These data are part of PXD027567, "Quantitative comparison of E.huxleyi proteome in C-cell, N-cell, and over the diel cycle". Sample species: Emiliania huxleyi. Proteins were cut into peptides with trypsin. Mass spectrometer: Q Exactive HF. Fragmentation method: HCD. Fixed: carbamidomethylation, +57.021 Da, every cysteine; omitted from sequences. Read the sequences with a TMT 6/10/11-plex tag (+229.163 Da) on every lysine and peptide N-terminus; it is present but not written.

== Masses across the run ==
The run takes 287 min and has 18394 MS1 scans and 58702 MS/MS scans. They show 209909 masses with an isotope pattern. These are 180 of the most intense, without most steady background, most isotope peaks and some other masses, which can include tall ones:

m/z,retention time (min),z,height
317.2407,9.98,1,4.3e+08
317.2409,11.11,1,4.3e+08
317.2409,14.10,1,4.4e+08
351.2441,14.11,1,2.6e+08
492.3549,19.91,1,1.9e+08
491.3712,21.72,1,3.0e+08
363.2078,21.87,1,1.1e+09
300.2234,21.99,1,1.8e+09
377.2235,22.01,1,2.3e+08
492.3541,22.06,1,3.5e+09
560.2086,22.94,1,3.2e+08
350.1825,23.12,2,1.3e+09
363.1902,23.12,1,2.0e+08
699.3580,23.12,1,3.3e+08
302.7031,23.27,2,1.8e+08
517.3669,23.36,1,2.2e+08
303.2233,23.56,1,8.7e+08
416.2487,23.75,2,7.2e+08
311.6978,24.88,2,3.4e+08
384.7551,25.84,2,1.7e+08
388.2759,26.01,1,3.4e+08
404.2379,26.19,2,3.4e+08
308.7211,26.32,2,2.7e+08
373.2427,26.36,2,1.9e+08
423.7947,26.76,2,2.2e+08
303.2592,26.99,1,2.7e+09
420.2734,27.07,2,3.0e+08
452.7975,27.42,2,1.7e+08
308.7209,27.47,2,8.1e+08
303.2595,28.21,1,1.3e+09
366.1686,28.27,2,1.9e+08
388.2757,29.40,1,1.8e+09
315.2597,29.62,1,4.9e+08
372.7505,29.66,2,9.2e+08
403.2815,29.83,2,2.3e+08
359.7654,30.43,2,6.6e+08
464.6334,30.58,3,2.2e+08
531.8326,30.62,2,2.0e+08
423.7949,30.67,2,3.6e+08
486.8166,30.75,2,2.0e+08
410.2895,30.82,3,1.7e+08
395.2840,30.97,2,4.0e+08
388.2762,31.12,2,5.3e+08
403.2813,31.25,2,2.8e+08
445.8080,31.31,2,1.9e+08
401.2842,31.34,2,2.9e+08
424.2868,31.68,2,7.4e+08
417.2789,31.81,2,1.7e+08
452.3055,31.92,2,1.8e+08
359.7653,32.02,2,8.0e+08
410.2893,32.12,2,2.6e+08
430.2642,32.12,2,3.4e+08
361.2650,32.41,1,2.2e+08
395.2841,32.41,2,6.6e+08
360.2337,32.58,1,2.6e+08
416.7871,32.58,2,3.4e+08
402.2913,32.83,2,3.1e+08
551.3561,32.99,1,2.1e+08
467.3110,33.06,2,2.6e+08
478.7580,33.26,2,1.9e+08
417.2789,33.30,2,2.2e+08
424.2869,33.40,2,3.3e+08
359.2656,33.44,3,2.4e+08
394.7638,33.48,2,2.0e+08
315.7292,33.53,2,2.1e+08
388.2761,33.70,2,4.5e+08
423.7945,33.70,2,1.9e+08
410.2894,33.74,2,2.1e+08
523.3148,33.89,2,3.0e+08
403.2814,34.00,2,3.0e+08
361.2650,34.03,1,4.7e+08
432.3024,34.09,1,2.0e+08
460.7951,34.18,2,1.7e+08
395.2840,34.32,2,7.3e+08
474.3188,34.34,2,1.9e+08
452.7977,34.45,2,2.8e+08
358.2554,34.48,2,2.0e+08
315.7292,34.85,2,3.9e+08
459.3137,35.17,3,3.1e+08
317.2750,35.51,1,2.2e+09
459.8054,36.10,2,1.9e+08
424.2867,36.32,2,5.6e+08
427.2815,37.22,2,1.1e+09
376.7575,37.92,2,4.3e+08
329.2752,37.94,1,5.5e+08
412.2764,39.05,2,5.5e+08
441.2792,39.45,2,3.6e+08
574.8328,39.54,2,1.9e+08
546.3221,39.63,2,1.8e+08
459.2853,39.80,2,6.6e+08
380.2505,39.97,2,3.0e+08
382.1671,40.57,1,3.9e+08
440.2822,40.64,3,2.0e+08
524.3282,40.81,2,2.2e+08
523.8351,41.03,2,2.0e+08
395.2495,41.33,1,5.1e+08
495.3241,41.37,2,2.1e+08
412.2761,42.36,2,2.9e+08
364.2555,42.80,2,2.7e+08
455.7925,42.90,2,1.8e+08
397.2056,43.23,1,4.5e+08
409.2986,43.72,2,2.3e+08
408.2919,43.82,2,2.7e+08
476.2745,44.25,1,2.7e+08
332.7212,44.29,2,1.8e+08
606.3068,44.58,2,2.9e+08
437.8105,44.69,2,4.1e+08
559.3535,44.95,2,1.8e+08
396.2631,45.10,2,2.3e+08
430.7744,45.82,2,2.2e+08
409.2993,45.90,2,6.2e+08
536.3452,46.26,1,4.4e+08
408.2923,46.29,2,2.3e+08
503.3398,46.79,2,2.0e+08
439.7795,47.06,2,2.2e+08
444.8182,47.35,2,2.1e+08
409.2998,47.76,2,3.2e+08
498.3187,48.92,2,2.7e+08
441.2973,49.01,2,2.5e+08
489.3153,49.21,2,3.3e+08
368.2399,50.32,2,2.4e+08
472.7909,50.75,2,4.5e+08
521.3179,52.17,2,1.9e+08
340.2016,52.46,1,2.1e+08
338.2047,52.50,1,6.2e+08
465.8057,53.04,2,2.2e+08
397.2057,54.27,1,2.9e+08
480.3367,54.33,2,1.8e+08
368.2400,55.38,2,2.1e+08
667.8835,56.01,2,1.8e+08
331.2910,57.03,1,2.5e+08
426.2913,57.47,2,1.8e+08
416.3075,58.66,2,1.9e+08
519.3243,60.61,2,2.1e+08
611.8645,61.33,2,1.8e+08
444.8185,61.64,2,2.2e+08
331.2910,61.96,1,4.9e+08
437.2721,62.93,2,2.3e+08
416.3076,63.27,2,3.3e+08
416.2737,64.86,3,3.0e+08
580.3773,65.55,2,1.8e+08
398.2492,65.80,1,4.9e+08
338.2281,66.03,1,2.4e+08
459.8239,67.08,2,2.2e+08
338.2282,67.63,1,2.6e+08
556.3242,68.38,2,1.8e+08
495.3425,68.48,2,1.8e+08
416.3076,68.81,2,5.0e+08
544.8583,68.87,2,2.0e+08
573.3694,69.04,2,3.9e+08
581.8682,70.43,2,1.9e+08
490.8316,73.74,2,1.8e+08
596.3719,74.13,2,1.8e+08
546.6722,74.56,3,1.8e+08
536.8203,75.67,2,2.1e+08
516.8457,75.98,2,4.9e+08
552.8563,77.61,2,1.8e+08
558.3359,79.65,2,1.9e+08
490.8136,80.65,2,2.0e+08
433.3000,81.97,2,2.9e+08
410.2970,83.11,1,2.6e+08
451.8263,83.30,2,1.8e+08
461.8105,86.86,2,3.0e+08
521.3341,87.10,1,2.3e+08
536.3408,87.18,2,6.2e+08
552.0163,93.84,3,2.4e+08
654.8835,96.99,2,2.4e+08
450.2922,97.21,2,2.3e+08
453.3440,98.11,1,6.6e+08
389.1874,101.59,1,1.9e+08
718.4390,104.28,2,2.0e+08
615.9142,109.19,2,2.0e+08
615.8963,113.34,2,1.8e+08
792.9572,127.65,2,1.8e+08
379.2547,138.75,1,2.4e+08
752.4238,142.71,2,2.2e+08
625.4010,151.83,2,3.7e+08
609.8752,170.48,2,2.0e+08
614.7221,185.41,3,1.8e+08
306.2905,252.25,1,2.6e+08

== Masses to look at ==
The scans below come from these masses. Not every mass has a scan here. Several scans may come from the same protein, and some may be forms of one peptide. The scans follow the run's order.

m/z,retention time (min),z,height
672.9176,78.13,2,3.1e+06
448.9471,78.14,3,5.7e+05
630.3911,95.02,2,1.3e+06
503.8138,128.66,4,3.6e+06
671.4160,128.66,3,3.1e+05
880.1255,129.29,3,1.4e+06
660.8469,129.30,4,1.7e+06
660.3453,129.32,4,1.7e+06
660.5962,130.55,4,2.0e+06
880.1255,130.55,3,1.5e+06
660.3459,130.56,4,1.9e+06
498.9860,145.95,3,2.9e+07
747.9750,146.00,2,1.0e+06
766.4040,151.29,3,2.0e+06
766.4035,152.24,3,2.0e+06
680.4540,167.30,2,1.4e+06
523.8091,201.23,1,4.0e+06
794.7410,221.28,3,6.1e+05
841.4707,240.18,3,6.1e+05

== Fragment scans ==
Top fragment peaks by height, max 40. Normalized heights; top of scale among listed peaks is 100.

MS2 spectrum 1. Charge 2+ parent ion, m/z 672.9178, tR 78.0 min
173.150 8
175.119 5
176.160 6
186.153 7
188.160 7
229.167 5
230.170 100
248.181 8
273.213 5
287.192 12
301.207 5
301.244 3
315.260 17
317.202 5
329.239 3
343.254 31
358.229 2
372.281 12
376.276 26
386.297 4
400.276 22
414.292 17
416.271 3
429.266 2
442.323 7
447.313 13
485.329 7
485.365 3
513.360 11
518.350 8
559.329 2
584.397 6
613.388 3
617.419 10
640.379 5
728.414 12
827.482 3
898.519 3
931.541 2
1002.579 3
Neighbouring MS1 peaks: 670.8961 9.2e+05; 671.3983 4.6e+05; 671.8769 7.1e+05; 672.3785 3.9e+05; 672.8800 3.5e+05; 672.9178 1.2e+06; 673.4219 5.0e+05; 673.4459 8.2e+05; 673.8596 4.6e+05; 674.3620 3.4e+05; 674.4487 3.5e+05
Peak assignments: 230.17 is cleaved tag, 315.26 is a1, 343.25 is b1, 376.28 is y1, 386.30 is a2, 414.29 is b2, 447.31 is y2, 485.33 is b3, 518.35 is y3, 613.39 is b4, 617.42 is y4, 728.41 is b5, 827.48 is b6, 898.52 is b7, 931.54 is y7, 1002.58 is y8
Match: LAAQDVAAK
Posterior probability: 0.99
Source protein: 40S ribosomal protein S14 (EHUX00137_LOCUS9928, A0A7S3W6X6)

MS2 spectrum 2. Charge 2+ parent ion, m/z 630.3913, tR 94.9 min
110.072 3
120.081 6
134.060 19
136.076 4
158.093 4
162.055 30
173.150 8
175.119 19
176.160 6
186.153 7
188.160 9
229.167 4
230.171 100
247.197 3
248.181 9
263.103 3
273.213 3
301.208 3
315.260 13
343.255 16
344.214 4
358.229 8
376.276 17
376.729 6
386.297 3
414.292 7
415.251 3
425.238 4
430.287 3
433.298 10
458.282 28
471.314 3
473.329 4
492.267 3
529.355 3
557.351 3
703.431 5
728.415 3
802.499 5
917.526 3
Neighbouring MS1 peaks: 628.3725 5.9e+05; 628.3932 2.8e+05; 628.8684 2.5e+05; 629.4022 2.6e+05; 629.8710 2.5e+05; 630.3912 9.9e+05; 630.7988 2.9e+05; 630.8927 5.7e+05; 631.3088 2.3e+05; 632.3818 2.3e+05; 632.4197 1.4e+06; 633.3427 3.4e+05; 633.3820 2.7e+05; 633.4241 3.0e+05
Peak assignments: 230.17 is cleaved tag, 315.26 is a1, 343.26 is b1, 376.28 is y1, 430.29 is a2, 433.30 is y2, 458.28 is b2, 529.36 is a3, 557.35 is b3, 703.43 is y6, 728.42 is b6, 802.50 is y7, 917.53 is y8
Match: LDVGGGVGK
Posterior probability: 0.99
Source protein: Molecular chaperone Hsp33 (EHUX00137_LOCUS1652, A0A7S3RGV5)

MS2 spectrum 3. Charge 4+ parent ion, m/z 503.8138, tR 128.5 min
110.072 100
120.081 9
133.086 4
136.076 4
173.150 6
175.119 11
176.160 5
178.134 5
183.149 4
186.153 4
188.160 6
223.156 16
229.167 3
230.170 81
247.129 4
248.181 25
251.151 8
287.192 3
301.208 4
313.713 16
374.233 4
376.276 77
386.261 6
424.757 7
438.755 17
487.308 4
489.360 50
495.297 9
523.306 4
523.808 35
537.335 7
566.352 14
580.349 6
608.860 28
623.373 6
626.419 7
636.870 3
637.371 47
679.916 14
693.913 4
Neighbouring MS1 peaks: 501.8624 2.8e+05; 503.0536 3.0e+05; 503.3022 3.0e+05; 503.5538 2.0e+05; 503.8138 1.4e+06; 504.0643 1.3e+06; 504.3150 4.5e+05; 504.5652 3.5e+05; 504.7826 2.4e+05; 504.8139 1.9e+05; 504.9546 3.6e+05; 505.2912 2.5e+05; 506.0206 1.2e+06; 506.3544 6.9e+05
Peak assignments: 110.07 is immonium H, 223.16 is internal LH-CO, 230.17 is cleaved tag, 251.15 is internal LH, 313.71 is y3^2, 374.23 is b2^2, 376.28 is y1, 438.76 is b3^2, 487.31 is internal KE, 489.36 is y2, 495.30 is b4^2, 523.81 is b5^2, 580.35 is b6^2, 608.86 is b7^2, 626.42 is y3, 637.37 is b8^2, 693.91 is b9^2
Match: CKELGIGGLHIK
Posterior probability: 0.99
Source protein: 40S ribosomal protein S14 (EHUX00137_LOCUS9928, A0A7S3W6X6)

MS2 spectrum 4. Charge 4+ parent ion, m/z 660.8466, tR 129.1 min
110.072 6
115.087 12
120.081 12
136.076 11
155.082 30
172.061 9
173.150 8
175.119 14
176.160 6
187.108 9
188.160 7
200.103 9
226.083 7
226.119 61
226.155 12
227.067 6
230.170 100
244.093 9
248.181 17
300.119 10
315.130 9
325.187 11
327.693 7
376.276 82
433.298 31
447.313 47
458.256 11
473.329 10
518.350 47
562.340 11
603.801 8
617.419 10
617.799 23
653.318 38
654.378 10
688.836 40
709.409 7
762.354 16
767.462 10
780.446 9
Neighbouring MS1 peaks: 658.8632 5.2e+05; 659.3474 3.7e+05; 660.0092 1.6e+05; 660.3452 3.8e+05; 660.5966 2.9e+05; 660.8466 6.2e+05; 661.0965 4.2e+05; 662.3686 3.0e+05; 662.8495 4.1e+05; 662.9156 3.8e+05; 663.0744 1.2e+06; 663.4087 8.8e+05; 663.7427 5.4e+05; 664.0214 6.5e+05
Peak assignments: 136.08 is immonium Y, 230.17 is cleaved tag, 315.13 is internal AQD, 376.28 is y1, 447.31 is y2, 518.35 is y3, 617.42 is y4, 617.80 is b9^2, 653.32 is b10^2, 688.84 is b11^2, 762.35 is b12^2
Match: ADRDEASPYAAM(ox)LAAQDVAAK via the M+2 peak
Posterior probability: 0.90
Source protein: 40S ribosomal protein S14 (EHUX00137_LOCUS9928, A0A7S3W6X6)

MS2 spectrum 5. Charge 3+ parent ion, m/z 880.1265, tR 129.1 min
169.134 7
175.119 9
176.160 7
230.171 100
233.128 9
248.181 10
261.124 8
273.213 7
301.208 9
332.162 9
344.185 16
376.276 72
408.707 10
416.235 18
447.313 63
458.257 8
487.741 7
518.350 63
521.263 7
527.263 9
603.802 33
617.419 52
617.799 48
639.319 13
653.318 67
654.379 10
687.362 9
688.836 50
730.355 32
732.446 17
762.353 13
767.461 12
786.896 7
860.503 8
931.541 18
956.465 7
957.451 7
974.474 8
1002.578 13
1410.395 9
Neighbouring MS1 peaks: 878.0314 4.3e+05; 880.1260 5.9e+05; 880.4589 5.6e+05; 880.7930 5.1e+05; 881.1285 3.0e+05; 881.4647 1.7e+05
Relative to scan 1, the neutral mass is about 1293.54 Da heavier. Shared peaks include that scan's y1, y2, y3, y4, y7 and y8.
Peak assignments: 230.17 is cleaved tag, 233.13 is internal PY-CO, 261.12 is internal PY, 273.21 is a1, 301.21 is b1, 332.16 is internal PYA, 344.19 is b4^2, 376.28 is y1, 408.71 is b5^2, 416.24 is b2, 447.31 is y2, 487.74 is b7^2, 518.35 is y3, 527.26 is b8-H2O^2, 617.42 is y4, 617.80 is b9^2, 653.32 is b10^2, 687.36 is b4, 688.84 is b11^2, 732.45 is y5, 762.35 is b12^2, 860.50 is y6, 931.54 is y7, 956.47 is b7-H2O, 957.45 is b7-NH3, 974.47 is b7, 1002.58 is y8
Match: ADRDEASPYAAM(ox)LAAQDVAAK
Posterior probability: 0.99
Source protein: 40S ribosomal protein S14 (EHUX00137_LOCUS9928, A0A7S3W6X6)

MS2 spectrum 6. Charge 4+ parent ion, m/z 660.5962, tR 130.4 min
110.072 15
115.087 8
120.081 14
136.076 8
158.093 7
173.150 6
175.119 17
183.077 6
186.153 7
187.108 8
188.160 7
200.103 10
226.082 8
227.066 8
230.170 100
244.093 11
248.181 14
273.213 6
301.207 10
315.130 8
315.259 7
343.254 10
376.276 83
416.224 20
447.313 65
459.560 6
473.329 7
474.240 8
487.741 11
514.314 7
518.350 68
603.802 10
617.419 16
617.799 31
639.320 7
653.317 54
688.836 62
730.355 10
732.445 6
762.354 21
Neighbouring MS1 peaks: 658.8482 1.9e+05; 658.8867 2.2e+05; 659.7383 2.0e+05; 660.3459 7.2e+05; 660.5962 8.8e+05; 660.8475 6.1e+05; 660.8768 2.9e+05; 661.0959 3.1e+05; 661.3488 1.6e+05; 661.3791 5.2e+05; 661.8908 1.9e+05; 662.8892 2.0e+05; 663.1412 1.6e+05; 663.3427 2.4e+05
Peak assignments: 136.08 is immonium Y, 200.10 is internal AQ, 230.17 is cleaved tag, 244.09 is internal QD, 273.21 is a1, 301.21 is b1, 315.13 is internal AQD, 376.28 is y1, 447.31 is y2, 487.74 is b7^2, 518.35 is y3, 617.42 is y4, 617.80 is b9^2, 653.32 is b10^2, 688.84 is b11^2, 732.45 is y5, 762.35 is b12^2
Match: ADRDEASPYAAM(ox)LAAQDVAAK via the M+1 peak
Posterior probability: 0.99
Source protein: 40S ribosomal protein S14 (EHUX00137_LOCUS9928, A0A7S3W6X6)

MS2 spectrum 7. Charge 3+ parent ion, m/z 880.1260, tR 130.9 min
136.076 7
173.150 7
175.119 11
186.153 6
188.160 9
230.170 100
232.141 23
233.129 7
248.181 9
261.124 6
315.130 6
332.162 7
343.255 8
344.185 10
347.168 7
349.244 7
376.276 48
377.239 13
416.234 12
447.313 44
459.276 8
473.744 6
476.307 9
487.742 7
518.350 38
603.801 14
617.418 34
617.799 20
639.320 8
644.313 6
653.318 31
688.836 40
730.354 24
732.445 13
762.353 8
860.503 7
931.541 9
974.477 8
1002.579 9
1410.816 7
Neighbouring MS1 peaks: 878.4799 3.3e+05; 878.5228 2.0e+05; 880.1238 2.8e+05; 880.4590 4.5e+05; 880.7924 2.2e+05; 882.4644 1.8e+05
Same precursor as scan 5, but 2 min later. The peaks in common include scan 5's y1, y2, y3, y4, y5, y6, y7 and y8.
Peak assignments: 136.08 is immonium Y, 230.17 is cleaved tag, 233.13 is internal PY-CO, 261.12 is internal PY, 315.13 is internal AQD, 332.16 is internal PYA, 344.19 is b4^2, 376.28 is y1, 416.23 is b2, 447.31 is y2, 487.74 is b7^2, 518.35 is y3, 617.42 is y4, 617.80 is b9^2, 644.31 is b10-H2O^2, 653.32 is b10^2, 688.84 is b11^2, 732.45 is y5, 762.35 is b12^2, 860.50 is y6, 931.54 is y7, 974.48 is b7, 1002.58 is y8
Match: ADRDEASPYAAM(ox)LAAQDVAAK
Posterior probability: 0.99
Source protein: 40S ribosomal protein S14 (EHUX00137_LOCUS9928, A0A7S3W6X6)

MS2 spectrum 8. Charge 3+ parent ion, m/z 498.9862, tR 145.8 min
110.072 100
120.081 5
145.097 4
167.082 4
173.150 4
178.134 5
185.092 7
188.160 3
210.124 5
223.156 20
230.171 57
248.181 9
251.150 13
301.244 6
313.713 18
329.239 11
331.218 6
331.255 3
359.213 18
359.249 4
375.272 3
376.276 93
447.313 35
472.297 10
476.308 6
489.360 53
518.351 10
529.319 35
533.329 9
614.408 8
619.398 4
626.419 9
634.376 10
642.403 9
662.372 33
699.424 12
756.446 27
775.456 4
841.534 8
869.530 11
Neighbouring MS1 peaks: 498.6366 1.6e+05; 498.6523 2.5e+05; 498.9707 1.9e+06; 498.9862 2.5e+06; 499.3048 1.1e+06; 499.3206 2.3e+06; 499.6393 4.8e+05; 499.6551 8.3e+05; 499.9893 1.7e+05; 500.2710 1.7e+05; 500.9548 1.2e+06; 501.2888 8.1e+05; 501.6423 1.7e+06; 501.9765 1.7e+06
Compared with scan 3, this peptide measures about 517.29 Da lighter. The peaks in common include scan 3's y1, y2, y3 and y3^2.
Peak assignments: 110.07 is immonium H, 223.16 is internal LH-CO, 230.17 is cleaved tag, 251.15 is internal LH, 313.71 is y3^2, 331.22 is a1, 359.21 is b1, 359.25 is y1-NH3, 376.28 is y1, 472.30 is b2, 489.36 is y2, 529.32 is b3, 614.41 is a4, 626.42 is y3, 642.40 is b4, 699.42 is b5, 756.45 is b6, 841.53 is a7, 869.53 is b7
Match: ELGIGGLHIK
Posterior probability: 0.99
Source protein: 40S ribosomal protein S14 (EHUX00137_LOCUS9928, A0A7S3W6X6)

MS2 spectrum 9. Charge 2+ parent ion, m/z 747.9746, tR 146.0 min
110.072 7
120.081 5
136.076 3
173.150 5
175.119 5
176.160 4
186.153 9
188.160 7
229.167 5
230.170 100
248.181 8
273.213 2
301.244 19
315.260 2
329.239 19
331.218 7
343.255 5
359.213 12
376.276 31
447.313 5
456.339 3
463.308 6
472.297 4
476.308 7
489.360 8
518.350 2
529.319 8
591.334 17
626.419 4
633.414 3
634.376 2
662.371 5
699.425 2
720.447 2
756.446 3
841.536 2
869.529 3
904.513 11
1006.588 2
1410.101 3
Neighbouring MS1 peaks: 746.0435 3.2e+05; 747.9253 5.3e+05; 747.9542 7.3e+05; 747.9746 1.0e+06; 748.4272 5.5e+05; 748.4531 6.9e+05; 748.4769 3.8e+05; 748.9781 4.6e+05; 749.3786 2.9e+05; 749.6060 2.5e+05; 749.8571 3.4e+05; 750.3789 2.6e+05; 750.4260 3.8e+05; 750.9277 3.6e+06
The same neutral mass as scan 8, at another charge and at about the same time. The peaks in common include scan 8's b2, b3, b5, b6, b7, y1, y2 and y3.
Peak assignments: 110.07 is immonium H, 230.17 is cleaved tag, 331.22 is a1, 359.21 is b1, 376.28 is y1, 472.30 is b2, 489.36 is y2, 529.32 is b3, 626.42 is y3, 699.43 is b5, 756.45 is b6, 841.54 is a7, 869.53 is b7, 1006.59 is b8
Match: ELGIGGLHIK
Posterior probability: 0.99
Source protein: 40S ribosomal protein S14 (EHUX00137_LOCUS9928, A0A7S3W6X6)

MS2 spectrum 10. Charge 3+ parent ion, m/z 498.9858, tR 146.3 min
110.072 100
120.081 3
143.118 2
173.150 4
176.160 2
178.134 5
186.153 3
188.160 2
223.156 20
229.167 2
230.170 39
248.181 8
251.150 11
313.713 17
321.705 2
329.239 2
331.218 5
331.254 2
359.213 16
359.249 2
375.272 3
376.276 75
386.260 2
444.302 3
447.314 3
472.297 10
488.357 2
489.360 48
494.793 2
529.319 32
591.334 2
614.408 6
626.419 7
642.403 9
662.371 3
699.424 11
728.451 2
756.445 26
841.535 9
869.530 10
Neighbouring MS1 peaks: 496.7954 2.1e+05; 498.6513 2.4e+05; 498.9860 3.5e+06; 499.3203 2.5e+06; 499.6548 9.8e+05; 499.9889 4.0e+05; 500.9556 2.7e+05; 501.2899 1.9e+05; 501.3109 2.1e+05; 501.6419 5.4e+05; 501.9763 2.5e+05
The same neutral mass as scan 9, in a different charge state and at about the same time. Recurring here: that scan's b2, b3, b5, b6, b7, y1, y2 and y3.
Peak assignments: 110.07 is immonium H, 223.16 is internal LH-CO, 230.17 is cleaved tag, 251.15 is internal LH, 313.71 is y3^2, 331.22 is a1, 359.21 is b1, 359.25 is y1-NH3, 376.28 is y1, 444.30 is a2, 472.30 is b2, 489.36 is y2, 494.79 is b8-H2O^2, 529.32 is b3, 614.41 is a4, 626.42 is y3, 642.40 is b4, 699.42 is b5, 728.45 is a6, 756.45 is b6, 841.54 is a7, 869.53 is b7
Match: ELGIGGLHIK
Posterior probability: 0.99
Source protein: 40S ribosomal protein S14 (EHUX00137_LOCUS9928, A0A7S3W6X6)

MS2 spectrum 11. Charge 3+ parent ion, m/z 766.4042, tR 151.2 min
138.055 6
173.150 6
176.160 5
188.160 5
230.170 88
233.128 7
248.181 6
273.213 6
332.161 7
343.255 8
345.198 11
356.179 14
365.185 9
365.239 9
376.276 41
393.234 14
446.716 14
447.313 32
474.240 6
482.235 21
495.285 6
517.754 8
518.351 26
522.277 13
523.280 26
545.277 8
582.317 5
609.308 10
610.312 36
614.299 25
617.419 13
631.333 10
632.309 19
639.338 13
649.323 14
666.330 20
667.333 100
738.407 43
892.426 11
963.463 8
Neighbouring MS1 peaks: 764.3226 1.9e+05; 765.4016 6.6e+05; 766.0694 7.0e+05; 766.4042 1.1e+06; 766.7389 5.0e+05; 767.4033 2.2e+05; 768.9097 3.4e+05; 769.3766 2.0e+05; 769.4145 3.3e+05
Peak assignments: 230.17 is cleaved tag, 332.16 is internal PYA, 345.20 is b1, 376.28 is y1, 447.31 is y2, 474.24 is b2, 518.35 is y3, 545.28 is b3, 614.30 is b4-H2O, 617.42 is y4, 632.31 is b4, 892.43 is b6, 963.46 is b7
Match: DEASPYAAM(ox)LAAQDVAAK via the M+1 peak
Posterior probability: 0.99
Source protein: 40S ribosomal protein S14 (EHUX00137_LOCUS9928, A0A7S3W6X6)

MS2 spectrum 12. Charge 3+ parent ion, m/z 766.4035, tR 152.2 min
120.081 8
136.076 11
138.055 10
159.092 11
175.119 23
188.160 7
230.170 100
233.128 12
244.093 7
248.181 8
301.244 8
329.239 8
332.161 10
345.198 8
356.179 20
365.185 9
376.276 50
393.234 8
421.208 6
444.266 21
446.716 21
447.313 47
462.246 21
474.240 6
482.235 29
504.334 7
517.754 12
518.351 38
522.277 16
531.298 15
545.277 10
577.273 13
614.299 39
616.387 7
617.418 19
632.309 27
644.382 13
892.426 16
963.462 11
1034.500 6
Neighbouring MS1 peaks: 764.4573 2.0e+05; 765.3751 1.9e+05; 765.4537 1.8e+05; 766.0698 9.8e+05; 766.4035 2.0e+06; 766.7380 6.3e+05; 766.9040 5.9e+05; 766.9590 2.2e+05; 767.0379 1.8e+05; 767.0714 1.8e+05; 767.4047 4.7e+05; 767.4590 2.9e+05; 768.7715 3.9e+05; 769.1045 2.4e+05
Peak assignments: 136.08 is immonium Y, 230.17 is cleaved tag, 244.09 is internal QD, 332.16 is internal PYA, 345.20 is b1, 376.28 is y1, 447.31 is y2, 474.24 is b2, 518.35 is y3, 545.28 is b3, 614.30 is b4-H2O, 617.42 is y4, 632.31 is b4, 892.43 is b6, 963.46 is b7, 1034.50 is b8
Match: DEASPYAAM(ox)LAAQDVAAK via the M+1 peak
Posterior probability: 0.99
Source protein: 40S ribosomal protein S14 (EHUX00137_LOCUS9928, A0A7S3W6X6)

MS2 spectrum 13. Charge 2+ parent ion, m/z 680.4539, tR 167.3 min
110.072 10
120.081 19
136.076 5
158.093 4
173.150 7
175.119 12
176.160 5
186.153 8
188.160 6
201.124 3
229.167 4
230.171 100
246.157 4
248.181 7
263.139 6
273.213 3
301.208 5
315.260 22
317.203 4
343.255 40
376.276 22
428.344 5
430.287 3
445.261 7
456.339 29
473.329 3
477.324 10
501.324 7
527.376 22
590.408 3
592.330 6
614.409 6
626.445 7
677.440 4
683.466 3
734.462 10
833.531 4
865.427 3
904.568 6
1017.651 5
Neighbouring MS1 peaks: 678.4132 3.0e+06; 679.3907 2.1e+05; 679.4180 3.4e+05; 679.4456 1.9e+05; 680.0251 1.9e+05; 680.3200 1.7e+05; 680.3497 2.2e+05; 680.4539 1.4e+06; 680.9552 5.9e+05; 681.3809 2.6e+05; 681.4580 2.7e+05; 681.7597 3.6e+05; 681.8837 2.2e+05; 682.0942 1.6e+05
Peak assignments: 201.12 is internal SL, 230.17 is cleaved tag, 315.26 is a1, 343.26 is b1, 376.28 is y1, 428.34 is a2, 456.34 is b2, 477.32 is y2, 527.38 is b3, 590.41 is y3, 626.45 is b4, 677.44 is y4, 683.47 is b5, 734.46 is y5, 833.53 is y6, 904.57 is y7, 1017.65 is y8
Match: LLAVGSLTK
Posterior probability: 0.99
Source protein: Thioesterase domain-containing protein (EMIHUDRAFT_217561, R1D1A1)

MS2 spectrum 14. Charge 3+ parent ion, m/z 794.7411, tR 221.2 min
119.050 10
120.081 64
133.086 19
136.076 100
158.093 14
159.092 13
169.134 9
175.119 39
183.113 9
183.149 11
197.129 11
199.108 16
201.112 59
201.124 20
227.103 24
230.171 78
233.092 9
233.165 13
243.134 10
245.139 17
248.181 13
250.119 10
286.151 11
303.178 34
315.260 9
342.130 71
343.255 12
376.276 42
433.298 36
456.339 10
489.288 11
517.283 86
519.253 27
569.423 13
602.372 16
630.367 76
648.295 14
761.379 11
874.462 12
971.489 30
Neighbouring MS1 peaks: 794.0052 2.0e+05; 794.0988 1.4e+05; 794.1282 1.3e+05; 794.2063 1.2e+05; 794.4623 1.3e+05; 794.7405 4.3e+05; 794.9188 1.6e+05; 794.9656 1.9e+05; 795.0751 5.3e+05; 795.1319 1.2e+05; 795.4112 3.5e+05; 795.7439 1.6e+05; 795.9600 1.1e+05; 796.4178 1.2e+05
Peak assignments: 120.08 is immonium F, 136.08 is immonium Y, 158.09 is y1-NH3, 175.12 is y1, 199.11 is internal PE-CO, 227.10 is internal PE, 230.17 is cleaved tag, 243.13 is internal EI, 286.15 is y2-NH3, 303.18 is y2, 342.13 is internal PED, 489.29 is a3, 517.28 is b3, 519.25 is y4, 602.37 is a4, 630.37 is b4, 648.30 is y5, 761.38 is y6, 874.46 is y7, 971.49 is b7
Match: TGEIPEDINYFLLESEQR
Posterior probability: 0.99
Source protein: Molecular chaperone Hsp33 (EHUX00137_LOCUS1652, A0A7S3RGV5)

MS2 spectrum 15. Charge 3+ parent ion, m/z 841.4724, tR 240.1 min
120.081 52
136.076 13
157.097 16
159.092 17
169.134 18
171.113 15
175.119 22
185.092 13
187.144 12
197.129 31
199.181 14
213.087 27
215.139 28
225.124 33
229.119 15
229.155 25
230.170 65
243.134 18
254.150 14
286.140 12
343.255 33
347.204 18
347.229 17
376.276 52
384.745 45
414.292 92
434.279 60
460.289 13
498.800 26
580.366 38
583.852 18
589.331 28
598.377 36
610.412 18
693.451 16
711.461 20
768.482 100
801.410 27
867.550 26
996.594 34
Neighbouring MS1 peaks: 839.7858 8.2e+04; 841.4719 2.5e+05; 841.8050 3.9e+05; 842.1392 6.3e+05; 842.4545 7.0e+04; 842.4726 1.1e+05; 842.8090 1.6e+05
Peak assignments: 157.10 is internal GV, 171.11 is internal LG, 175.12 is y1, 185.09 is internal PS, 213.09 is internal PD, 215.14 is internal EL-CO, 225.12 is internal EL-H2O, 229.12 is internal VE, 230.17 is cleaved tag, 243.13 is internal EL, 286.14 is internal GVE, 343.26 is b1, 347.20 is y3, 414.29 is b2, 460.29 is y4, 580.37 is b4-H2O, 589.33 is y5, 598.38 is b4, 693.45 is b5-H2O, 711.46 is b5, 768.48 is b6, 801.41 is y7, 867.55 is b7, 996.59 is b8
Match: LAPSLGVELGALLEEPDELATR
Posterior probability: 0.99
Source protein: NAD-dependent epimerase/dehydratase domain-containing protein (EHUX00137_LOCUS38054, A0A7S3WZL8)

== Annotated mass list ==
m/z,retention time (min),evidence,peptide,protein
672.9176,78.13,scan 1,LAAQDVAAK,40S ribosomal protein S14 (A0A7S3W6X6)
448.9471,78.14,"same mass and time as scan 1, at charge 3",LAAQDVAAK,40S ribosomal protein S14 (A0A7S3W6X6)
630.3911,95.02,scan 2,LDVGGGVGK,Molecular chaperone Hsp33 (A0A7S3RGV5)
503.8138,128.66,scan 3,CKELGIGGLHIK,40S ribosomal protein S14 (A0A7S3W6X6)
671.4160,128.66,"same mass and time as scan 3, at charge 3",CKELGIGGLHIK,40S ribosomal protein S14 (A0A7S3W6X6)
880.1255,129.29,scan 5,ADRDEASPYAAM(ox)LAAQDVAAK,40S ribosomal protein S14 (A0A7S3W6X6)
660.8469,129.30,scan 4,ADRDEASPYAAM(ox)LAAQDVAAK via the M+2 peak,40S ribosomal protein S14 (A0A7S3W6X6)
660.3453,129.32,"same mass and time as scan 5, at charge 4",ADRDEASPYAAM(ox)LAAQDVAAK,40S ribosomal protein S14 (A0A7S3W6X6)
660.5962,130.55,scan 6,ADRDEASPYAAM(ox)LAAQDVAAK via the M+1 peak,40S ribosomal protein S14 (A0A7S3W6X6)
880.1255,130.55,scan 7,ADRDEASPYAAM(ox)LAAQDVAAK,40S ribosomal protein S14 (A0A7S3W6X6)
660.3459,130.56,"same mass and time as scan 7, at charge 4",ADRDEASPYAAM(ox)LAAQDVAAK,40S ribosomal protein S14 (A0A7S3W6X6)
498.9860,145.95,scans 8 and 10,ELGIGGLHIK,40S ribosomal protein S14 (A0A7S3W6X6)
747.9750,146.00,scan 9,ELGIGGLHIK,40S ribosomal protein S14 (A0A7S3W6X6)
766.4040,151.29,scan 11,DEASPYAAM(ox)LAAQDVAAK via the M+1 peak,40S ribosomal protein S14 (A0A7S3W6X6)
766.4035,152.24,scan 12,DEASPYAAM(ox)LAAQDVAAK via the M+1 peak,40S ribosomal protein S14 (A0A7S3W6X6)
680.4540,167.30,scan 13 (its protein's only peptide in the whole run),LLAVGSLTK,Thioesterase domain-containing protein (R1D1A1) (rests on one peptide)
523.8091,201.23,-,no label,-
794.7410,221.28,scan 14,TGEIPEDINYFLLESEQR,Molecular chaperone Hsp33 (A0A7S3RGV5)
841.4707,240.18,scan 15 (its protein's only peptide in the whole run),LAPSLGVELGALLEEPDELATR,NAD-dependent epimerase/dehydratase domain-containing protein (A0A7S3WZL8) (rests on one peptide)

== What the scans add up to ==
- Scans 1, 3, 4, 5, 6, 7, 8, 9, 10, 11 and 12: 5 peptides of 40S ribosomal protein S14 (EHUX00137_LOCUS9928, A0A7S3W6X6). These scans cover residues 82-114 of its 169 residues.
- Scans 2 and 14: 2 peptides of Molecular chaperone Hsp33 (EHUX00137_LOCUS1652, A0A7S3RGV5). These scans cover residues 185-193 and 221-238 of its 408 residues.